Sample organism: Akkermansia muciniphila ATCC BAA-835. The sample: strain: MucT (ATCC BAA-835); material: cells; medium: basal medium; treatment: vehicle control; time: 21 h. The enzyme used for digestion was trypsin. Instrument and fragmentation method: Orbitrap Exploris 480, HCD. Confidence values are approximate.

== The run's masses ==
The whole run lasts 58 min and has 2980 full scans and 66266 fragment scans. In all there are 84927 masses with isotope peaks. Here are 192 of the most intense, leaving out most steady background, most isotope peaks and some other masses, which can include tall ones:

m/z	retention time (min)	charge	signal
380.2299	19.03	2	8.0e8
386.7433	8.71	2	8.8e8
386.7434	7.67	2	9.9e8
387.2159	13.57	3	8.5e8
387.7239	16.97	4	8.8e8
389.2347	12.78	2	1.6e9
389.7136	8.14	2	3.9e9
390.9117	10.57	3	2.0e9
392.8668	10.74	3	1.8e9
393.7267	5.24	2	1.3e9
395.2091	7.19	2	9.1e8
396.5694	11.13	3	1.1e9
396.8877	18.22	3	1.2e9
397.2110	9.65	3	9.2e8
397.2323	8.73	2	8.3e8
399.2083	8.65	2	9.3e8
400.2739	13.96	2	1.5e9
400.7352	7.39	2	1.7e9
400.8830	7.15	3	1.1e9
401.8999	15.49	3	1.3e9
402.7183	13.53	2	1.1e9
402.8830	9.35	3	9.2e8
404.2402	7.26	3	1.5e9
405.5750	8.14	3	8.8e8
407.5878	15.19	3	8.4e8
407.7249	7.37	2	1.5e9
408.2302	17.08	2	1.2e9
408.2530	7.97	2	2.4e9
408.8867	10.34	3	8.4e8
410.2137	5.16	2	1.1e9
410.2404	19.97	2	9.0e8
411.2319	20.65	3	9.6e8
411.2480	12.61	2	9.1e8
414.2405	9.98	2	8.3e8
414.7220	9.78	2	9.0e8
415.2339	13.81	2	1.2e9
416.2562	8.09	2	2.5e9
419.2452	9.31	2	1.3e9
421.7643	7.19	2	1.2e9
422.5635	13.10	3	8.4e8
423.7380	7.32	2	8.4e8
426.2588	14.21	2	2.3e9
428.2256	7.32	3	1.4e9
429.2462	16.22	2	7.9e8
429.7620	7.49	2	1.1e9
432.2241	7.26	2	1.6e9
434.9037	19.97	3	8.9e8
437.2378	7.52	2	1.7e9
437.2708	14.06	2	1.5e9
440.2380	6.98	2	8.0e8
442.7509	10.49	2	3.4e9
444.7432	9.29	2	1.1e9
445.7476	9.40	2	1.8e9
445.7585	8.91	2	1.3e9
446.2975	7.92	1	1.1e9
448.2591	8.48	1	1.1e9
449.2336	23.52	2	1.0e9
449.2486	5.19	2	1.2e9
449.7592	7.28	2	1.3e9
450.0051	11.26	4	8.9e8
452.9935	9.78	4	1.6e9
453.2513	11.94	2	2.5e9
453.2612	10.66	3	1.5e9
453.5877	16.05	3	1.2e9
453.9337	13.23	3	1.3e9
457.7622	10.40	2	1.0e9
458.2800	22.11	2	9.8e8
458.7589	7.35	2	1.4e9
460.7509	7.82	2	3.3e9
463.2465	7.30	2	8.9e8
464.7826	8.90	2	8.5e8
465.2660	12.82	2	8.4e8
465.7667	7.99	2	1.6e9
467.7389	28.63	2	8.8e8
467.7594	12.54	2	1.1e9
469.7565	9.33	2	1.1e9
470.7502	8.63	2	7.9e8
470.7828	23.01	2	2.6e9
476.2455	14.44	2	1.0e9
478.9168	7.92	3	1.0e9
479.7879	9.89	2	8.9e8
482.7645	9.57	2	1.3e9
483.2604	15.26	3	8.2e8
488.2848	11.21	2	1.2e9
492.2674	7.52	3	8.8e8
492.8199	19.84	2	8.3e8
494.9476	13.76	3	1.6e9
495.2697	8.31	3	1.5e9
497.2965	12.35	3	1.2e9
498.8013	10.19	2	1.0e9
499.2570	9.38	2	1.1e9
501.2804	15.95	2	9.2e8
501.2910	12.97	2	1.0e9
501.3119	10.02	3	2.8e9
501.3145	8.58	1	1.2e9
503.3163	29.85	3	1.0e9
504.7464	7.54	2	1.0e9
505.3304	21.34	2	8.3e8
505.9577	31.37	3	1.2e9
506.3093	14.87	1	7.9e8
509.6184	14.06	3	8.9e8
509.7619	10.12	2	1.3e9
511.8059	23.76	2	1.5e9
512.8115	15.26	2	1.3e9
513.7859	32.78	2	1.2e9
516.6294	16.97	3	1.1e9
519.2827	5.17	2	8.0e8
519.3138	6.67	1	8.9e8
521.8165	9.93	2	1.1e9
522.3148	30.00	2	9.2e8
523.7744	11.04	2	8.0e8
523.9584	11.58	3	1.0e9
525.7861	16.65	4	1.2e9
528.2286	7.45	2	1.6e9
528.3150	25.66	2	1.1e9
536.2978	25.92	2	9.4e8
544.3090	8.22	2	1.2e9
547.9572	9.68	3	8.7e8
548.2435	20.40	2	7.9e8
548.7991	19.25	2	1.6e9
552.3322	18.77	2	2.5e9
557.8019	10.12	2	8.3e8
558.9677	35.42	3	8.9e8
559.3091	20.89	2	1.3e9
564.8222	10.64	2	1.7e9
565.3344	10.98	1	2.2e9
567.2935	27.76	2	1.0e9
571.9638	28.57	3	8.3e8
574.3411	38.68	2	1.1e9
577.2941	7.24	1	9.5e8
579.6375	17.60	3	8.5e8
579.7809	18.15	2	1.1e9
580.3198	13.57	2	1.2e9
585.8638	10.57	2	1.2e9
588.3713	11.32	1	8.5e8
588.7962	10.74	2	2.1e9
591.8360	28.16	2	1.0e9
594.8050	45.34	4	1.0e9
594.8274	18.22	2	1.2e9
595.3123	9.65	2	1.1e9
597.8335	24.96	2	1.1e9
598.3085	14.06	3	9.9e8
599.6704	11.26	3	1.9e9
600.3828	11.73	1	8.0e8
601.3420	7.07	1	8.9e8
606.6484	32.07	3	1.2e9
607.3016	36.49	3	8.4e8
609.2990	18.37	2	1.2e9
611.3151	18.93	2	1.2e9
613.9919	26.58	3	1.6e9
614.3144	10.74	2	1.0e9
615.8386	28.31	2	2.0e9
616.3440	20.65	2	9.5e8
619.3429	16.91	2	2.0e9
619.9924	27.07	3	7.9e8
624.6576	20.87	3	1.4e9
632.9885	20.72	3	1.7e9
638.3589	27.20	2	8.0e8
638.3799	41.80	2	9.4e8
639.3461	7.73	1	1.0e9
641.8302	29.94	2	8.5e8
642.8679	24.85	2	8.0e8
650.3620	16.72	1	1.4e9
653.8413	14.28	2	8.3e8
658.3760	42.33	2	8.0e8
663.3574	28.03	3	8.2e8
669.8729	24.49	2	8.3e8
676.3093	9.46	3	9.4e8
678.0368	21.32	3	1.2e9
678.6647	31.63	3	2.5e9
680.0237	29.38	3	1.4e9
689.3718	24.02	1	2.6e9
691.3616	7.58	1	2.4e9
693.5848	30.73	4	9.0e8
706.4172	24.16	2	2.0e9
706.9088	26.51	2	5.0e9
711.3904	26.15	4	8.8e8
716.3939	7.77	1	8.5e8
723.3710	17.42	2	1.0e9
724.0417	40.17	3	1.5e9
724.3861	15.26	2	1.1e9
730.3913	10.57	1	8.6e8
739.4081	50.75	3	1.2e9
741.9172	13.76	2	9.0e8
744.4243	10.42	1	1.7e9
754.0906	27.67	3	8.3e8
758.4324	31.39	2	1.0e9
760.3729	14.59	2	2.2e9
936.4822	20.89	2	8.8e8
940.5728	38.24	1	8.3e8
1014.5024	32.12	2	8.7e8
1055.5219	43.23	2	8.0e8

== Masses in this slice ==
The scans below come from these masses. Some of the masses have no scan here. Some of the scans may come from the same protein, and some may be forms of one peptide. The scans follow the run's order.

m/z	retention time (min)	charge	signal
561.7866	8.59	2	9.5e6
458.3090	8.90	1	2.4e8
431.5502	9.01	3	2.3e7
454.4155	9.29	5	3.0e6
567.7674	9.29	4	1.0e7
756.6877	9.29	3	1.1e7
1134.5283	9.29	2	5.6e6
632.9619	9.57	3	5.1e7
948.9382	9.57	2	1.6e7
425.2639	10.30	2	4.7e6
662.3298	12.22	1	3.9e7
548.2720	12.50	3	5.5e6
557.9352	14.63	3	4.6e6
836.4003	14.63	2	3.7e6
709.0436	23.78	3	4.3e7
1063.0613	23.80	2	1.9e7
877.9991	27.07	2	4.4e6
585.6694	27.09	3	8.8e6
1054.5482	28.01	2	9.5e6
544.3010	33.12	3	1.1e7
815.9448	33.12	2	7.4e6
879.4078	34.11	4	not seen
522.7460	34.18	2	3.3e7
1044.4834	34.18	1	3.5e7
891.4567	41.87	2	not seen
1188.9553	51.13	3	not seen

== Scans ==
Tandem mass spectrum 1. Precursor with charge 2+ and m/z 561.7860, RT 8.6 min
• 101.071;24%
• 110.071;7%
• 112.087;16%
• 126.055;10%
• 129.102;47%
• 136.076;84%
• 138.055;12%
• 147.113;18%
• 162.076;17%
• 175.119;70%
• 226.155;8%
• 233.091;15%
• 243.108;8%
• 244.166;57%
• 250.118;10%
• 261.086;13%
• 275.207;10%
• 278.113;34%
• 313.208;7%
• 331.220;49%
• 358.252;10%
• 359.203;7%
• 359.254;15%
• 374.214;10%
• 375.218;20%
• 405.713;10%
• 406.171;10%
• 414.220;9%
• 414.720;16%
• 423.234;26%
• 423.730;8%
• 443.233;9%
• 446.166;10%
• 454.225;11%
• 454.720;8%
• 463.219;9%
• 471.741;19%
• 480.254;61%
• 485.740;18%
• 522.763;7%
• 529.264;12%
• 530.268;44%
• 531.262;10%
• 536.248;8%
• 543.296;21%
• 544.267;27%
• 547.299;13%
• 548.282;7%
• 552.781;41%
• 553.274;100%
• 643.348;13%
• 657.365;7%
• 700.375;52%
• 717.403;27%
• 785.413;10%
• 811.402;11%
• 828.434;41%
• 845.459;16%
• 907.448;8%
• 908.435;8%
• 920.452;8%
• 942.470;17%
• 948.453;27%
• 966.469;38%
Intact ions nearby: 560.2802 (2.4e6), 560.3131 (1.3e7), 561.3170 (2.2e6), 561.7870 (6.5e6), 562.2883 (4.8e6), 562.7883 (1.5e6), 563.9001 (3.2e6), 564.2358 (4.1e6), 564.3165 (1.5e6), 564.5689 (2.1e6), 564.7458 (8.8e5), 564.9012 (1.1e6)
Call: YNQGLSERR, 0.99
From: OmpA/MotB domain protein (Amuc_0682, B2UPY4)
Matched peaks: parent-NH3++ (553.274); immonium Y (136.076); y1 (175.119); y8++ (480.254); y6-NH3 (700.375); y2 (331.220); y4-NH3 (530.268); y7-NH3 (828.434); parent-H2O++ (552.781); b2 (278.113); b8 (948.453); y6 (717.403); y7++ (423.234); immonium Q (101.071); y8-NH3++ (471.741); y8-NH3 (942.470); immonium R-NH3 (112.087); y7 (845.459); y7-NH3++ (414.720); b2-NH3 (261.086); y5-NH3 (643.348); y4 (547.299); b4-NH3 (446.166); b3 (406.171); a2 (250.118); y3-NH3 (443.233); a8 (920.452); int(NQ) (243.108); y2-H2O (313.208); y6++ (359.203)

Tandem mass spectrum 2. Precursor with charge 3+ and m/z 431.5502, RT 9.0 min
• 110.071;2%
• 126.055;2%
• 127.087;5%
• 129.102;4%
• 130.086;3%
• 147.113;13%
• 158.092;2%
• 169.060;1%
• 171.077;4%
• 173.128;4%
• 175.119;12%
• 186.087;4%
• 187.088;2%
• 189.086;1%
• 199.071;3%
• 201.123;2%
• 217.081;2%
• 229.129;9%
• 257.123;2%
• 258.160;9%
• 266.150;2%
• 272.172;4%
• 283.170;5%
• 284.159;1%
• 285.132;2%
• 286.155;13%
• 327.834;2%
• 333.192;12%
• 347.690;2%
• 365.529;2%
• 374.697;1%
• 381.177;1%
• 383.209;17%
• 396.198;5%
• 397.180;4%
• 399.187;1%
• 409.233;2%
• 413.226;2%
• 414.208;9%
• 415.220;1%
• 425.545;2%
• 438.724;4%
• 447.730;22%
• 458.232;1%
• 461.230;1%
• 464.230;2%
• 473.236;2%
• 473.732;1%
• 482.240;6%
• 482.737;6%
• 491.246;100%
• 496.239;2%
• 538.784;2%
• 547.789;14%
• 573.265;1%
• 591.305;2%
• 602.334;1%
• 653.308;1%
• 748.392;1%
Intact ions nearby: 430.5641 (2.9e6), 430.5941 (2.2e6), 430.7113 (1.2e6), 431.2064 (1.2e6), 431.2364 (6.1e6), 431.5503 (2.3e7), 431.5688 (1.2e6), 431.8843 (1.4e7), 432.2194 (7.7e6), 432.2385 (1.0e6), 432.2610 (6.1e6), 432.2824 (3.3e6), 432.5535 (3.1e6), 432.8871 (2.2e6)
Call: none found

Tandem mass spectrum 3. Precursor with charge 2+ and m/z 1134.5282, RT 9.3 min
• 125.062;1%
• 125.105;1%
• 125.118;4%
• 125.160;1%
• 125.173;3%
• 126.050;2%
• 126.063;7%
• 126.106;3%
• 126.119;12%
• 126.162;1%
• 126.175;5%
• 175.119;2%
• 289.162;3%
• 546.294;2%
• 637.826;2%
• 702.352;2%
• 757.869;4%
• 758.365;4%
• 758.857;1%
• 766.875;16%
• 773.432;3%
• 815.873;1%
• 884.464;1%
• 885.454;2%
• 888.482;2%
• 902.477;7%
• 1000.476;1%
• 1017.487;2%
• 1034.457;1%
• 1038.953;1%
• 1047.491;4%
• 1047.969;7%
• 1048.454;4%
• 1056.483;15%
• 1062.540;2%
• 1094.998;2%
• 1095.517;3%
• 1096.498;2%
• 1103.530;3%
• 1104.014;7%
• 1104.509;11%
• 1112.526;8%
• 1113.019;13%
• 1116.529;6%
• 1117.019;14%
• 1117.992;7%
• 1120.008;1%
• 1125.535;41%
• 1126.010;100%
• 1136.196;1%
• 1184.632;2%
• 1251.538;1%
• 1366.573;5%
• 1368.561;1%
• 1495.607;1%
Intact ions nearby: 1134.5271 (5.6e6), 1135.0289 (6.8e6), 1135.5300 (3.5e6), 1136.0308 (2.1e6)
Call: TYSPTADEETRDEARKENR, 0.99
From: OmpA/MotB domain protein (Amuc_0682, B2UPY4)
Matched peaks: parent-NH3++ (1126.010); parent-H2O++ (1125.535); y12++ (766.875); y7 (902.477); b12 (1366.573); y12-NH3++ (758.365); y12-H2O++ (757.869); b18++ (1047.491); y6 (773.432); y2 (289.162); y1 (175.119); y10++ (637.826); y4 (546.294); y11++ (702.352); y7-NH3 (885.454); y8 (1017.487); y7-H2O (884.464); b13 (1495.607); b11 (1251.538); b18-NH3++ (1038.953); y8-NH3 (1000.476); y13-NH3++ (815.873)

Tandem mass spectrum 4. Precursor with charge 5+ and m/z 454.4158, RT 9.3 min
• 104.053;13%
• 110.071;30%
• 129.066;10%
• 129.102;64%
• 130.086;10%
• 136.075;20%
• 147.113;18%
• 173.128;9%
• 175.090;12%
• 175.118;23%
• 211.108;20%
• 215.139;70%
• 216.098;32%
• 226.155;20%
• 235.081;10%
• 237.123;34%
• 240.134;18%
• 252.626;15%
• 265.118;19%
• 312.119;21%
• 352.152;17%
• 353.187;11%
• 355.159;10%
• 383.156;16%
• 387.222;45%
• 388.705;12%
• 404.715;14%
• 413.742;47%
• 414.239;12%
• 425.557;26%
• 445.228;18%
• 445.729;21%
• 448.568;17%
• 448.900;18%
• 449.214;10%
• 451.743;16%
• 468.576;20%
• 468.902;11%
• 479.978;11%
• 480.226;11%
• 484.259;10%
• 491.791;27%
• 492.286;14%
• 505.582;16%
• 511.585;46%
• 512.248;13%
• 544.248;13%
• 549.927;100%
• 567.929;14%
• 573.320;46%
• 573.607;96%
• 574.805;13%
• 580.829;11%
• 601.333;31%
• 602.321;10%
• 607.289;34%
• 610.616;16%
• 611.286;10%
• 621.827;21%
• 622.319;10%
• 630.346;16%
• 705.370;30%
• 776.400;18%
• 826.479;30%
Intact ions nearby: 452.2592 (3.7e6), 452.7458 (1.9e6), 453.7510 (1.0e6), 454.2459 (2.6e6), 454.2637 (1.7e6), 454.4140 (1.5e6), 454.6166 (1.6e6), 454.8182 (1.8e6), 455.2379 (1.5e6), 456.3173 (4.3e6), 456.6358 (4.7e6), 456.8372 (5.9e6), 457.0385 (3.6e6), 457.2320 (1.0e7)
Call: TYSPTADEETRDEARKENR, 0.99
From: OmpA/MotB domain protein (Amuc_0682, B2UPY4)
Matched peaks: y13+++ (549.927); y14+++ (573.607); y12+++ (511.585); y6++ (387.222); a2 (237.123); y15+++ (607.289); y10+++ (425.557); y1 (175.118); y11+++ (468.576); immonium Y (136.075); b2 (265.118); b3 (352.152); y7++ (451.743)

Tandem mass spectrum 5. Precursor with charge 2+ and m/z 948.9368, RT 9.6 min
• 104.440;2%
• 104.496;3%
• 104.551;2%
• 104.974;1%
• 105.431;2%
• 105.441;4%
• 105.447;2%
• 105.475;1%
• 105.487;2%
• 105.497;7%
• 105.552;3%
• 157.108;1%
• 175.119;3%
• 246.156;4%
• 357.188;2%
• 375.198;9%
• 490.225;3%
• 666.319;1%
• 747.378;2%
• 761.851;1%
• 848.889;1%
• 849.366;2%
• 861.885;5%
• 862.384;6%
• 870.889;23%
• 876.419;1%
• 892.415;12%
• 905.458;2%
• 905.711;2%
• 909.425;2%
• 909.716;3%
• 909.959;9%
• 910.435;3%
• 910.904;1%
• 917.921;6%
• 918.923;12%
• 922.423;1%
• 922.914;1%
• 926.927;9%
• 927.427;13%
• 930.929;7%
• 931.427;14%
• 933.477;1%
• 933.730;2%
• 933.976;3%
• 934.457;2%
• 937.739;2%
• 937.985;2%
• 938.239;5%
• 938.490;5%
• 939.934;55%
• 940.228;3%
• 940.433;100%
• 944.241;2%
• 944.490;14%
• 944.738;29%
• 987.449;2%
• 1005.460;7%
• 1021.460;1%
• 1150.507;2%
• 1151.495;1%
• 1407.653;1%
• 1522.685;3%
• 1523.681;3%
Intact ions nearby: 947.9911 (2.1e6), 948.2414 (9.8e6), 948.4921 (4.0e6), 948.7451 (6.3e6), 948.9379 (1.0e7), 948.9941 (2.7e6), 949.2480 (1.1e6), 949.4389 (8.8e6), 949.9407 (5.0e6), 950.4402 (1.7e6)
Call: RTYSPTADEETRDEAR, 0.99
From: OmpA/MotB domain protein (Amuc_0682, B2UPY4)
Matched peaks: parent-NH3++ (940.433); parent-H2O++ (939.934); y15++ (870.889); b8 (892.415); y3 (375.198); y8 (1005.460); y15-NH3++ (862.384); b15++ (861.885); y2 (246.156); y4 (490.225); b13 M+1 (1523.681); y1 (175.119); b13 (1522.685); y6 (747.378); b10 (1150.507); y8-H2O (987.449); y3-H2O (357.188); b9 (1021.460); y7 (876.419); b13++ (761.851); y1-H2O (157.108); b12 (1407.653)

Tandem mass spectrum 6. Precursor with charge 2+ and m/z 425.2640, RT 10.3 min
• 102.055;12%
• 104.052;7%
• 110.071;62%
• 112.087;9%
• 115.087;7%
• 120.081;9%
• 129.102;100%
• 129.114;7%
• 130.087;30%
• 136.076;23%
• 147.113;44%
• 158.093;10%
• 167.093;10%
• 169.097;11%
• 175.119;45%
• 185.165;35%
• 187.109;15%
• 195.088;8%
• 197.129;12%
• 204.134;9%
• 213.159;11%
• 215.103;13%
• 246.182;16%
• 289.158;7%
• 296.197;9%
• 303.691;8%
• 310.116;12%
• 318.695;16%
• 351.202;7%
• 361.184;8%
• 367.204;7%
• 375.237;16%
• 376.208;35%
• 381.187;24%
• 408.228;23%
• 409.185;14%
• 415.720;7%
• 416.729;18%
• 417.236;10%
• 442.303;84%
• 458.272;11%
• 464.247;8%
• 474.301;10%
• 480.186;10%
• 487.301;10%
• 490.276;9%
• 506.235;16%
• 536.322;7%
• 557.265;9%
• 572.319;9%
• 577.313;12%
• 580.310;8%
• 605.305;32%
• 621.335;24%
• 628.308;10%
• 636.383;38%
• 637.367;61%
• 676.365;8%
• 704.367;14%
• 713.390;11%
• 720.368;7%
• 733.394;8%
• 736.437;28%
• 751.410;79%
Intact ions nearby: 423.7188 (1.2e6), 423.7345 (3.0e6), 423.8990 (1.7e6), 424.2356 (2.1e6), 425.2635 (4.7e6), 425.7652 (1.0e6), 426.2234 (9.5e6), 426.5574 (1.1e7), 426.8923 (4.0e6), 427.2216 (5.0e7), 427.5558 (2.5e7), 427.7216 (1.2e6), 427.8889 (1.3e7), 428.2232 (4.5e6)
Call: IVTKGFGK, 0.99
From: OmpA/MotB domain protein (Amuc_0682, B2UPY4)
Matched peaks: y1-H2O (129.102); b4 (442.303); y6 (637.367); y1 (147.113); a2 (185.165); y1-NH3 (130.087); y7 (736.437); y4 (408.228); y2-NH3 (187.109); b2 (213.159); b3-H2O (296.197); y2 (204.134); immonium F (120.081); y5 (536.322); y3 (351.202)

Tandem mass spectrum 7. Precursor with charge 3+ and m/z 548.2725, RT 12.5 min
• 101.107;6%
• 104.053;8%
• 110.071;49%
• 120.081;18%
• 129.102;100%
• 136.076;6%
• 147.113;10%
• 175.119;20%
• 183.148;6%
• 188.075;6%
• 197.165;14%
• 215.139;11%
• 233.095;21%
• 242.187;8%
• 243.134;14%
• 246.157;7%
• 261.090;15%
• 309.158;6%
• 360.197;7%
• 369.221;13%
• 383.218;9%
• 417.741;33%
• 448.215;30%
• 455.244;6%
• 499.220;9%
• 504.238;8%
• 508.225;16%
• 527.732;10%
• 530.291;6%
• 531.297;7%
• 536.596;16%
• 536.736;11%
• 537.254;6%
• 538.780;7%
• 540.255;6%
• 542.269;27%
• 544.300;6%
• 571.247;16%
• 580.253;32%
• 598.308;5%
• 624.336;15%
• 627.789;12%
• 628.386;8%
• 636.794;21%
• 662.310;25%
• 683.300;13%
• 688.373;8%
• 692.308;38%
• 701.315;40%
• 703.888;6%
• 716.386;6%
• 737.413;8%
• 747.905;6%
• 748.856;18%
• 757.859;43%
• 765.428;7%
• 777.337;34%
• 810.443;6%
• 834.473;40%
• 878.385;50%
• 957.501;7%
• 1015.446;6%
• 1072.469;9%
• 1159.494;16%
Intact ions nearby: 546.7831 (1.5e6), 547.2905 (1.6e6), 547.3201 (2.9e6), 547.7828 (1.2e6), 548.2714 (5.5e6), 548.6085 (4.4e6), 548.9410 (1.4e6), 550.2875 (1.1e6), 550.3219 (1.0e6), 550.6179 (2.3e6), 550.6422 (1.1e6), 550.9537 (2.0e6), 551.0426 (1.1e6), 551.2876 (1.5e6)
Call: KLEISGHTDDVGSER, 0.99
From: OmpA/MotB domain protein (Amuc_0682, B2UPY4)
Matched peaks: y8 (878.385); immonium H (110.071); y14++ (757.859); y13++ (701.315); y13-H2O++ (692.308); y7 (777.337); y11++ (580.253); y4 (448.215); parent-H2O+++ (542.269); y6 (662.310); y12++ (636.794); y1 (175.119); y14-H2O++ (748.856); y11-H2O++ (571.247); y11 (1159.494); y9++ (508.225); int(LE) (243.134); y12-H2O++ (627.789); y10++ (536.736); int(LE-CO) (215.139); y10-H2O++ (527.732); b7++ (383.218); y9-H2O++ (499.220); y10 (1072.469); b2 (242.187); b7 (765.428); y9 (1015.446); a1 (101.107); b10-NH3++ (540.255)

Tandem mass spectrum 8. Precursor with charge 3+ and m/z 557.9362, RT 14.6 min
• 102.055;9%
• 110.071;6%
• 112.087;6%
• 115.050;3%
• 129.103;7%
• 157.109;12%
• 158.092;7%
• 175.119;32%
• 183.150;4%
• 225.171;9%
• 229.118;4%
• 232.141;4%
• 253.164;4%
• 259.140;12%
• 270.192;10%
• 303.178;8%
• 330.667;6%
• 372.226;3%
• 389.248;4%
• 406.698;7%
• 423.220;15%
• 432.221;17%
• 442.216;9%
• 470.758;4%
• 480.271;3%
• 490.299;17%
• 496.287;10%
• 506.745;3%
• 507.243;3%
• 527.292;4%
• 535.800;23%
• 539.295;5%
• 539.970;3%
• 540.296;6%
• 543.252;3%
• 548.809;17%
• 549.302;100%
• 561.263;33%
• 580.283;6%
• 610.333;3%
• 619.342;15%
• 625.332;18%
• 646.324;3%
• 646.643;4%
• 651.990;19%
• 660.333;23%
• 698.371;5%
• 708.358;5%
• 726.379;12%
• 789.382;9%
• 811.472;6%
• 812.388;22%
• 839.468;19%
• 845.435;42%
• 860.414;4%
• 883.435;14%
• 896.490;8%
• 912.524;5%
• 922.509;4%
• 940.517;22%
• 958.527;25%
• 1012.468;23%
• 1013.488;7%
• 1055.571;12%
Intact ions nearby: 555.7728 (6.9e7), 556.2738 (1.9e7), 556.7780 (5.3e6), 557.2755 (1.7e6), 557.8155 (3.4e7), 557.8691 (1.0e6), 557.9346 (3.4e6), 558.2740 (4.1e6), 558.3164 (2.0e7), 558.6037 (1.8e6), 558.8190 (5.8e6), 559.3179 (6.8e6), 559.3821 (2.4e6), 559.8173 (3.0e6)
Call: IGRPDASDAEVEEAGR, 0.98
From: Lipid A export ATP-binding/permease protein MsbA (msbA, A0A6N2REZ9) (or a close relative)
Matched peaks: y5 (561.263); y1 (175.119); y6 (660.333); b10 (1012.468); b8 (812.388); y4 (432.221); b9 (883.435); y1-H2O (157.109); immonium E (102.055); y7 (789.382); b9++ (442.216); y3 (303.178); b8++ (406.698); y1-NH3 (158.092); immonium R-NH3 (112.087); y6++ (330.667); b5 (539.295); y2 (232.141); y8 (860.414); b6 (610.333); y5-H2O (543.252); b10++ M+1 (507.243); b10++ (506.745)
Likely co-fragmented peptide: RLPEETLTR [z=2] - b2 (270.192); y4 (490.299); b4 (496.287); y5 (619.342); b5 (625.332); b6 (726.379); b7 (839.468); y7 (845.435); b8 (940.517); y8 (958.527)

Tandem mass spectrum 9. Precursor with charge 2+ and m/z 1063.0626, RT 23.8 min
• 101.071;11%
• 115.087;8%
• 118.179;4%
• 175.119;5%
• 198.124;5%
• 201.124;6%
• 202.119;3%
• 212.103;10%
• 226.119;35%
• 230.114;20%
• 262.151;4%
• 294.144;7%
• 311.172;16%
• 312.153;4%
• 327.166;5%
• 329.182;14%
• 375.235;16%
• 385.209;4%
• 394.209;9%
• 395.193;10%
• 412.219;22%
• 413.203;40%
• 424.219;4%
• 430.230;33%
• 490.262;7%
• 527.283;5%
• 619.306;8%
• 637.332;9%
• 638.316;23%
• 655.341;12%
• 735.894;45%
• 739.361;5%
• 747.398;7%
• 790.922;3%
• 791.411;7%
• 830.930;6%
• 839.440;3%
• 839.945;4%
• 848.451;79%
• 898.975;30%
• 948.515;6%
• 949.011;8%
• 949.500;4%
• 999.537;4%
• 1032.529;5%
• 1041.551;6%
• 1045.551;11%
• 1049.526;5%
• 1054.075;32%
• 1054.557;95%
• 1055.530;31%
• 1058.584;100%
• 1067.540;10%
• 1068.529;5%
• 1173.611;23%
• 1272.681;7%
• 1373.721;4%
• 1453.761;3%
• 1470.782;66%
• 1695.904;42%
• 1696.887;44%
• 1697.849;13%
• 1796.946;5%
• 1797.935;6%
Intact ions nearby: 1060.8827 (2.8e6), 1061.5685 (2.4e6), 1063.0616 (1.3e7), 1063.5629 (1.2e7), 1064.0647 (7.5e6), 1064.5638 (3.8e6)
Call: QTVTPQPTVDPLTKEDISR, 0.99
From: OmpA/MotB domain protein (Amuc_0682, B2UPY4)
Matched peaks: y9 (1058.584); parent-NH3++ (1054.557); y7 (848.451); y13 (1470.782); y13++ (735.894); y15 (1695.904); b4-NH3 (413.203); int(PQ) (226.119); b4 (430.230); y16++ (898.975); b6-NH3 (638.316); y10 (1173.611); b4-H2O (412.219); b2 (230.114); b3-H2O (311.172); y3 (375.235); b3 (329.182); b6 (655.341); a1 (101.071); b2-H2O (212.103); b10 (1067.540); b6-H2O (637.332); y5 (619.306); y17++ M+1 (949.011); y14-NH3++ (791.411); y4 (490.262); y6 (747.398); y11 (1272.681); int(TV) (201.124); y9-NH3 (1041.551); y16 M+1 (1797.935); y17++ (948.515); b5 (527.283); int(PQ-CO) (198.124); int(TPQ) (327.166); b10-H2O (1049.526); y16 (1796.946); y1 (175.119); y2 (262.151); y12 (1373.721); y15-H2O++ M+1 (839.945); b3-NH3 (312.153); int(TPQP) (424.219); y15-H2O++ (839.440); a2 (202.119); y14-H2O++ (790.922); y13-NH3 (1453.761)

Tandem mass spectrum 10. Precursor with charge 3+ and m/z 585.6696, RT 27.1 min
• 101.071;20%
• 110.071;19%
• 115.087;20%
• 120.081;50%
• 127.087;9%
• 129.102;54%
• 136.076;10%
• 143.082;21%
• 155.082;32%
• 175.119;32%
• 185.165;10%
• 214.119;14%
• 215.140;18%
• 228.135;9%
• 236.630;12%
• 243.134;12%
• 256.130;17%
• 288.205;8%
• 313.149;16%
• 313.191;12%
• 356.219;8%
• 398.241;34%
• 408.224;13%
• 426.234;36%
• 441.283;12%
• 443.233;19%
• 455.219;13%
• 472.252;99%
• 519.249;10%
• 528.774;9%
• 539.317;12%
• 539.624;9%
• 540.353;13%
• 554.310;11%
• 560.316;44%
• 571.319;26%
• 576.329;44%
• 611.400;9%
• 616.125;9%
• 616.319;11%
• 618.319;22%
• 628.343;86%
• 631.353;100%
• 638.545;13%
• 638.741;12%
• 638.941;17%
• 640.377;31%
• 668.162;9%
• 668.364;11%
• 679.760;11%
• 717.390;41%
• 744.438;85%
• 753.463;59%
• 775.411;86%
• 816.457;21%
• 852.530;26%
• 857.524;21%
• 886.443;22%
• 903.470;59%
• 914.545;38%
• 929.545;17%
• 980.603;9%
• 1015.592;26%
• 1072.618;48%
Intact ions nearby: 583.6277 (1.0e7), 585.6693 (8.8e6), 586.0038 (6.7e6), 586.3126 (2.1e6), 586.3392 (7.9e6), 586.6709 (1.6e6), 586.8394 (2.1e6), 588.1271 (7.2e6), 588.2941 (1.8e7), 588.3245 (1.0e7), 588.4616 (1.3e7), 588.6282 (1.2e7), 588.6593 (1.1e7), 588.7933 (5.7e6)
Call: AAAVKAQLVQFGVPAER, 0.99
From: OmpA/MotB domain protein (Amuc_0682, B2UPY4)
Matched peaks: y4 (472.252); y6 (628.343); y7 (775.411); y8 (903.470); b8 (753.463); immonium F (120.081); y1 (175.119); b7 (640.377); y5 (571.319); b9 (852.530); y8-NH3 (886.443); b2 (143.082); a2 (115.087); immonium Q (101.071); y8-H2O++ (443.233); b3 (214.119); b4 (313.191); b5 (441.283); y4++ (236.630); int(VQ) (228.135)
Likely co-fragmented peptide: EILVVVSEGAR [z=2] - b2 (243.134); b3 (356.219); y5 (519.249); y6 (618.319); y7 (717.390); y8 (816.457); y9 (929.545)

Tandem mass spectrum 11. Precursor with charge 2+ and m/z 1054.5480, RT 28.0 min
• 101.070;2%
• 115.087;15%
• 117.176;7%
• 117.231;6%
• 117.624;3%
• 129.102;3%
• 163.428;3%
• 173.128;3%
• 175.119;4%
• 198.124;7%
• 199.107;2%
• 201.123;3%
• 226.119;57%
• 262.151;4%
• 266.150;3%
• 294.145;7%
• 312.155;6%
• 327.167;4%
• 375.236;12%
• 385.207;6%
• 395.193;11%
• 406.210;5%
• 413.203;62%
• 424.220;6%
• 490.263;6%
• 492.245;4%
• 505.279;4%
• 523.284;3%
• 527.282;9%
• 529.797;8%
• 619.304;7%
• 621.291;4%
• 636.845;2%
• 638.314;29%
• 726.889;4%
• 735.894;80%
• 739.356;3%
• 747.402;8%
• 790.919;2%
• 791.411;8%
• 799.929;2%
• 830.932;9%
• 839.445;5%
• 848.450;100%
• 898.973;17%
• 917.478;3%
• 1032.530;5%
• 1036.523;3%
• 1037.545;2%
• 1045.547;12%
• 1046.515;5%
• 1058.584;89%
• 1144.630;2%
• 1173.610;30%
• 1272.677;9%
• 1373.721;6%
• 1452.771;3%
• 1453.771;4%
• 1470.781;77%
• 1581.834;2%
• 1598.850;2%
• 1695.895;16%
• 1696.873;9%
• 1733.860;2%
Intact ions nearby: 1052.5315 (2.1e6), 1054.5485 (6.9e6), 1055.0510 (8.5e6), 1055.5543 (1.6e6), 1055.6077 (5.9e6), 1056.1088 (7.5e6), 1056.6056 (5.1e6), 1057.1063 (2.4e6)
Against scan 9, this peptide measures about 17.03 Da lighter. Recurring here: scan 9's y9, y10, y11, y12, y13, y13++, y15 and y16++. Moved by the same mass: that scan's b3 to 312.155, b4 to 413.203, b6 to 638.314.
Call: (pyro)-QTVTPQPTVDPLTKEDISR, 0.99
From: OmpA/MotB domain protein (Amuc_0682, B2UPY4)
Matched peaks: y7 (848.450); y9 (1058.584); y13++ (735.894); y13 (1470.781); b4 (413.203); int(PQ) (226.119); y10 (1173.610); b6 (638.314); y16++ (898.973); y15 (1695.895); y3 (375.236); parent-H2O++ (1045.547); b4-H2O (395.193); y11 (1272.677); y14-NH3++ (791.411); y6 (747.402); y9++ (529.797); int(PQ-CO) (198.124); b3-H2O (294.145); y5 (619.304); y12 (1373.721); y4 (490.263); int(TPQP) (424.220); b3 (312.155); a4 (385.207); y15-H2O++ (839.445); int(TPQ) (327.167); y13-H2O++ (726.889); b5-H2O (492.245); b6-NH3 (621.291); y2 (262.151); y13-H2O M+1 (1453.771); y1 (175.119); int(TV-CO) (173.128); b9-H2O (917.478); y13-H2O (1452.771); int(PQPTV) (523.284); int(TV) (201.123); immonium Q (101.070); y11++ (636.845); y14++ (799.929); int(TP) (199.107); y14-H2O++ (790.919); y14 (1598.850); b16 (1733.860)

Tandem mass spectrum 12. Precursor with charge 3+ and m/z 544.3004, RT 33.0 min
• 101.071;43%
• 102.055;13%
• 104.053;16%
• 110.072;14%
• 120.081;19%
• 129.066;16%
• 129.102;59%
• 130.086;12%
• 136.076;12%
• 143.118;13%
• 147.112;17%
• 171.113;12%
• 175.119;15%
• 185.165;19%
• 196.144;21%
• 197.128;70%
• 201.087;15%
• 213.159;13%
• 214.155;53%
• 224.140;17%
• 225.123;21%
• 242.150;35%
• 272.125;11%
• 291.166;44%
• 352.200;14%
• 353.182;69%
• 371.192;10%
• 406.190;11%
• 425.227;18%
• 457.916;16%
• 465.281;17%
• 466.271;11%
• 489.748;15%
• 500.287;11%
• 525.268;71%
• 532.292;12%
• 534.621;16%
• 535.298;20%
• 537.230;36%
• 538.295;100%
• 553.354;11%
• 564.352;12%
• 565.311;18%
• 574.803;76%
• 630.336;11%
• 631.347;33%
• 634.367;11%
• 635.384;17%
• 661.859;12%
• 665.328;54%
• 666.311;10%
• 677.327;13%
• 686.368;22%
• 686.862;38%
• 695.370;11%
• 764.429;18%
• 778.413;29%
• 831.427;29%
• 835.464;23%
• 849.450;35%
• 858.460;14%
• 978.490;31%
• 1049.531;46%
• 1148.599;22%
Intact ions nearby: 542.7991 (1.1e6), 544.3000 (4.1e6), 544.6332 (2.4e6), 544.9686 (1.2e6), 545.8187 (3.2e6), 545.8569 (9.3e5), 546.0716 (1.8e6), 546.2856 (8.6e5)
Call: QLQIVAEAIKMDSGK, 0.99
From: OmpA/MotB domain protein (Amuc_0682, B2UPY4)
Matched peaks: parent-H2O+++ (538.295); y11++ (574.803); y10++ (525.268); b3-NH3 (353.182); y1-H2O (129.102); y6 (665.328); a2 (214.155); y10 (1049.531); y3 (291.166); a1 (101.071); y13-NH3++ (686.862); y5 (537.230); b2 (242.150); y8 (849.450); y12++ (631.347); y9 (978.490); y7 (778.413); b8-H2O (835.464); y11 (1148.599); y13-H2O++ (686.368); b2-NH3 (225.123); int(IV-CO) (185.165); y8++ (425.227); b7-H2O (764.429); y1 (147.112); b6-H2O (635.384); b4-H2O (465.281); b2-H2O (224.140); immonium M (104.053); y9++ (489.748); int(AE) (201.087); b3-H2O (352.200); int(VA-CO) (143.118); immonium E (102.055); int(IV) (213.159); y1-NH3 (130.086); b5-H2O (564.352); int(VA) (171.113); b12-H2O++ (661.859); b4-NH3 (466.271); y4 (406.190); int(AEA) (272.125); y13++ (695.370); int(VAEA) (371.192)

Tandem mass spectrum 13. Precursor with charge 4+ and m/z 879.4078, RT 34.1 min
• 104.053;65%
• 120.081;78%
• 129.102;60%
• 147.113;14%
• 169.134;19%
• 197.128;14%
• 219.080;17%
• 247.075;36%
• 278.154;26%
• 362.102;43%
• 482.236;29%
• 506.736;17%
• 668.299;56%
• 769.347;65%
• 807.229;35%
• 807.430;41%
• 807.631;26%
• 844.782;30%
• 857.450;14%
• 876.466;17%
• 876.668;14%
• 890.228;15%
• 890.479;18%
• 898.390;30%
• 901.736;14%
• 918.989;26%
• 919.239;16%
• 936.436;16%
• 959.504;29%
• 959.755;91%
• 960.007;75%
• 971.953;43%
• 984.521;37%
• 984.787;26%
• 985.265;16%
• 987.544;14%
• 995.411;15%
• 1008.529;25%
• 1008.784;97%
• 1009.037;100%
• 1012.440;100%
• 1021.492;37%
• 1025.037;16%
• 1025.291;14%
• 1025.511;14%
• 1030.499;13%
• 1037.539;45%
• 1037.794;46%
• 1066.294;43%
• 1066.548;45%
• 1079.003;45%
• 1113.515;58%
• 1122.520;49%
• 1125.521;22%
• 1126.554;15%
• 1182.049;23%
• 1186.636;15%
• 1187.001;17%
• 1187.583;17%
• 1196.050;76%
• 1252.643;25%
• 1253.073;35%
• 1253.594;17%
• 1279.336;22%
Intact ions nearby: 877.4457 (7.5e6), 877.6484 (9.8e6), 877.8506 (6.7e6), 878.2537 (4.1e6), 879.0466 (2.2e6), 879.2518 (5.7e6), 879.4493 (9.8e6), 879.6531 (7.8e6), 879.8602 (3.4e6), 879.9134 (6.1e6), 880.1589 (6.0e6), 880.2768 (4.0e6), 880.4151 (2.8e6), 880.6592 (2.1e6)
Call: IGRPDASNAEVEEAGRMSAVDSFINETGEGYSR, 0.60 or something unlisted, 0.40
From: Lipid A export ATP-binding/permease protein MsbA (msbA, A0A6N2REZ9), if the peptide is right
Matched peaks: y9 (1012.440); immonium F (120.081); immonium M (104.053); y7 (769.347); b22-NH3++ (1113.515); y6 (668.299); y8 (898.390); y4 (482.236); y10 (1125.521); y9-NH3 (995.411)

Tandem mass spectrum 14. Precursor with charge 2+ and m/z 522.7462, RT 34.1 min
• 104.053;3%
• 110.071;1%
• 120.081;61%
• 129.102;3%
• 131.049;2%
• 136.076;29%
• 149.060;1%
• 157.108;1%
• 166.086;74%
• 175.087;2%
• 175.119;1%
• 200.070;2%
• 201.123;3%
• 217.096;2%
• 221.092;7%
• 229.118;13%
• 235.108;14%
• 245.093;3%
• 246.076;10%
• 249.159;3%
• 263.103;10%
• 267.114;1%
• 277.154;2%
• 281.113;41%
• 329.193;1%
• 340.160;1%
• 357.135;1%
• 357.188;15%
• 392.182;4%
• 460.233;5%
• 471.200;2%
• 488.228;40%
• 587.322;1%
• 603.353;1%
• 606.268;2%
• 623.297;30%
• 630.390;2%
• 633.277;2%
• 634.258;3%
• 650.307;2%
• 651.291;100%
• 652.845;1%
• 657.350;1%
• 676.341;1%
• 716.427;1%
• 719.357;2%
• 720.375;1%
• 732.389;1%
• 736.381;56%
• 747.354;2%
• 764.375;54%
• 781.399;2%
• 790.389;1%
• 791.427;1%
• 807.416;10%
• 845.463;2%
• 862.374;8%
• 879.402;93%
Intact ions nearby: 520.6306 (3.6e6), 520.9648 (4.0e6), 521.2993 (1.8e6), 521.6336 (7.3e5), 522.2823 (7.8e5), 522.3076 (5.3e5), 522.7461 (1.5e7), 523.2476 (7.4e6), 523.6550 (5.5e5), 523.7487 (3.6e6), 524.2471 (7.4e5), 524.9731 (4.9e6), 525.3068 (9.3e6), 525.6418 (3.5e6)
Call: RAEMYLDF, 0.99
From: OmpA/MotB domain protein (Amuc_0682, B2UPY4)
Matched peaks: b5 (651.291); b7 (879.402); y1 (166.086); immonium F (120.081); a6 (736.381); b6 (764.375); y2 (281.113); b4 (488.228); a5 (623.297); immonium Y (136.076); b3 (357.188); int(LD) (229.118); y2-H2O (263.103); b7-NH3 (862.374); a4 (460.233); int(YLD) (392.182); immonium M (104.053); b5-NH3 (634.258); int(YL-CO) (249.159); int(LD-CO) (201.123); b6-NH3 (747.354); int(YL) (277.154); b4-NH3 (471.200); b5-H2O (633.277); b3-NH3 (340.160); a3 (329.193)

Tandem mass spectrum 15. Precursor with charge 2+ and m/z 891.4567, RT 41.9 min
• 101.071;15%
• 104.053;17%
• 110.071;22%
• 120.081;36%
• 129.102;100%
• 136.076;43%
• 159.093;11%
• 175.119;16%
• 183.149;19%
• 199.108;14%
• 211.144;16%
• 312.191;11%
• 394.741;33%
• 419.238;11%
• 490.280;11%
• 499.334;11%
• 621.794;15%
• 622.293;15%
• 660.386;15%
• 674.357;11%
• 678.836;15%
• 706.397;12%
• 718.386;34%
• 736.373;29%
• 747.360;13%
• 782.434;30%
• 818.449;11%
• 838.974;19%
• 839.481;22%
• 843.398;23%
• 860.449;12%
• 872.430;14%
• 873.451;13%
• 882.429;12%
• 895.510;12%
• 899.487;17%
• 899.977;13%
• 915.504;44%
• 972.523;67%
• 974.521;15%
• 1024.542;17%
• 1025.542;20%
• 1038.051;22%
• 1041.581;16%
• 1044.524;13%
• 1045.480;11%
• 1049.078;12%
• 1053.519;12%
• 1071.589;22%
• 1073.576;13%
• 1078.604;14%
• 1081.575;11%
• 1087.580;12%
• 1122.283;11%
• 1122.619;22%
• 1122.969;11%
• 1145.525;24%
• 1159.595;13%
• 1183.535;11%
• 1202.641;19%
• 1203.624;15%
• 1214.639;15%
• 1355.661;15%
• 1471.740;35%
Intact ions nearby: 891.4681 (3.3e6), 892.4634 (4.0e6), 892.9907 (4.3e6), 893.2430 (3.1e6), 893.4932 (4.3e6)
Call: none found
Several fragments fit a peptide of similar m/z: NFRLPEDGDTPIIMVGPGTGIAPFR [z=3] - y1 (175.119); y3 (419.238); y4 (490.280); y6 (660.386); y8 (818.449); b7 (872.430); y9 (915.504); y10 (972.523); y11 (1071.589); b10 (1145.525); y12 (1202.641); b12 (1355.661)

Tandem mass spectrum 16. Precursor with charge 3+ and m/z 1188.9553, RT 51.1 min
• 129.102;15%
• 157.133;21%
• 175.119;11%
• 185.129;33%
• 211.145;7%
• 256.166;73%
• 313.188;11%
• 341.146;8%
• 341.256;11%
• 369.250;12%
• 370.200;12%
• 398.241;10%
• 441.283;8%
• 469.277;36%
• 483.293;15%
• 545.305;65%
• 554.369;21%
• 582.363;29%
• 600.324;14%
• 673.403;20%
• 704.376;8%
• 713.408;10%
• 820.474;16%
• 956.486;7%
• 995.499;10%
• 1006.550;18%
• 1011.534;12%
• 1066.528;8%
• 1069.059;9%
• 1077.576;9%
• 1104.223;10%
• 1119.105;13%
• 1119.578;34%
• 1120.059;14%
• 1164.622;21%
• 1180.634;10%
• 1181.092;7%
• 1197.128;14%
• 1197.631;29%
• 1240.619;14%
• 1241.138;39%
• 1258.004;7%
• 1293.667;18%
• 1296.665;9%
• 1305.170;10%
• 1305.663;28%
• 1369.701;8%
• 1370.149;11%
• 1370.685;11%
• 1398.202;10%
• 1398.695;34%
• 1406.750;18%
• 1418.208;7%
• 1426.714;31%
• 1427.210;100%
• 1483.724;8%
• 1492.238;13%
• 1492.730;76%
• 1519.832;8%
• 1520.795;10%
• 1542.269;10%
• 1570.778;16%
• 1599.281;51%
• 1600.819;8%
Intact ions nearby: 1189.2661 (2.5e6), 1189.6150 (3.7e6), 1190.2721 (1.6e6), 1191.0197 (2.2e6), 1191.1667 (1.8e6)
Call: unknown
Several fragments fit a peptide of similar m/z: ALAIGGVMGGEESGVTDATTDIILESAWFKPSSVR [z=3] - y1 (175.119); b2 (185.129); b3 (256.166); b4 (369.250); b6 (483.293); y5 (545.305); b7 (582.363); y6 (673.403); b11 (956.486); y8 (1006.550); y10 (1164.622); y11 (1293.667); y12 (1406.750); y13 (1519.832)

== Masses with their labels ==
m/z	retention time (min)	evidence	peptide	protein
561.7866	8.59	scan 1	YNQGLSERR	OmpA/MotB domain protein (B2UPY4)
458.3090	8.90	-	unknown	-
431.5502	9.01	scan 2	unknown	-
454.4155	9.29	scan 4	TYSPTADEETRDEARKENR	OmpA/MotB domain protein (B2UPY4)
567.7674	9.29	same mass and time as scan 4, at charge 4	TYSPTADEETRDEARKENR	OmpA/MotB domain protein (B2UPY4)
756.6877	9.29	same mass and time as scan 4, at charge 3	TYSPTADEETRDEARKENR	OmpA/MotB domain protein (B2UPY4)
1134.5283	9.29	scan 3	TYSPTADEETRDEARKENR	OmpA/MotB domain protein (B2UPY4)
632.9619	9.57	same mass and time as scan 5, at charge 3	RTYSPTADEETRDEAR	OmpA/MotB domain protein (B2UPY4)
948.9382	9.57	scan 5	RTYSPTADEETRDEAR	OmpA/MotB domain protein (B2UPY4)
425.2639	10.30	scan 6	IVTKGFGK	OmpA/MotB domain protein (B2UPY4)
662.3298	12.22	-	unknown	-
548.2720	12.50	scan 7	KLEISGHTDDVGSER	OmpA/MotB domain protein (B2UPY4)
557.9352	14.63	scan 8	IGRPDASDAEVEEAGR	msbA (or a close relative)
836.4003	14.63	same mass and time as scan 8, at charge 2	IGRPDASDAEVEEAGR	msbA (or a close relative)
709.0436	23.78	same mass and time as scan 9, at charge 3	QTVTPQPTVDPLTKEDISR	OmpA/MotB domain protein (B2UPY4)
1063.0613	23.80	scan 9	QTVTPQPTVDPLTKEDISR	OmpA/MotB domain protein (B2UPY4)
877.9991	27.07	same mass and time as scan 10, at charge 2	AAAVKAQLVQFGVPAER	OmpA/MotB domain protein (B2UPY4)
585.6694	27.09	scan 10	AAAVKAQLVQFGVPAER	OmpA/MotB domain protein (B2UPY4)
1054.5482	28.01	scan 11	(pyro)-QTVTPQPTVDPLTKEDISR	OmpA/MotB domain protein (B2UPY4)
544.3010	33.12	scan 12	QLQIVAEAIKMDSGK	OmpA/MotB domain protein (B2UPY4)
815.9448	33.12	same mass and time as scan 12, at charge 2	QLQIVAEAIKMDSGK	OmpA/MotB domain protein (B2UPY4)
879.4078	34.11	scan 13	IGRPDASNAEVEEAGRMSAVDSFINETGEGYSR (uncertain)	msbA, if the peptide is right
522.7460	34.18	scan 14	RAEMYLDF	OmpA/MotB domain protein (B2UPY4)
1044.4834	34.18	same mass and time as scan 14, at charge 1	RAEMYLDF	OmpA/MotB domain protein (B2UPY4)
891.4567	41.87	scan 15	unknown	-
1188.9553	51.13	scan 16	unknown	-

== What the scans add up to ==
- Scans 1, 3, 4, 5, 6, 7, 9, 10, 11, 12 and 14: 9 peptides of OmpA/MotB domain protein (Amuc_0682, B2UPY4). These scans cover residues 49-67, 344-407 and 412-439 of its 439 residues.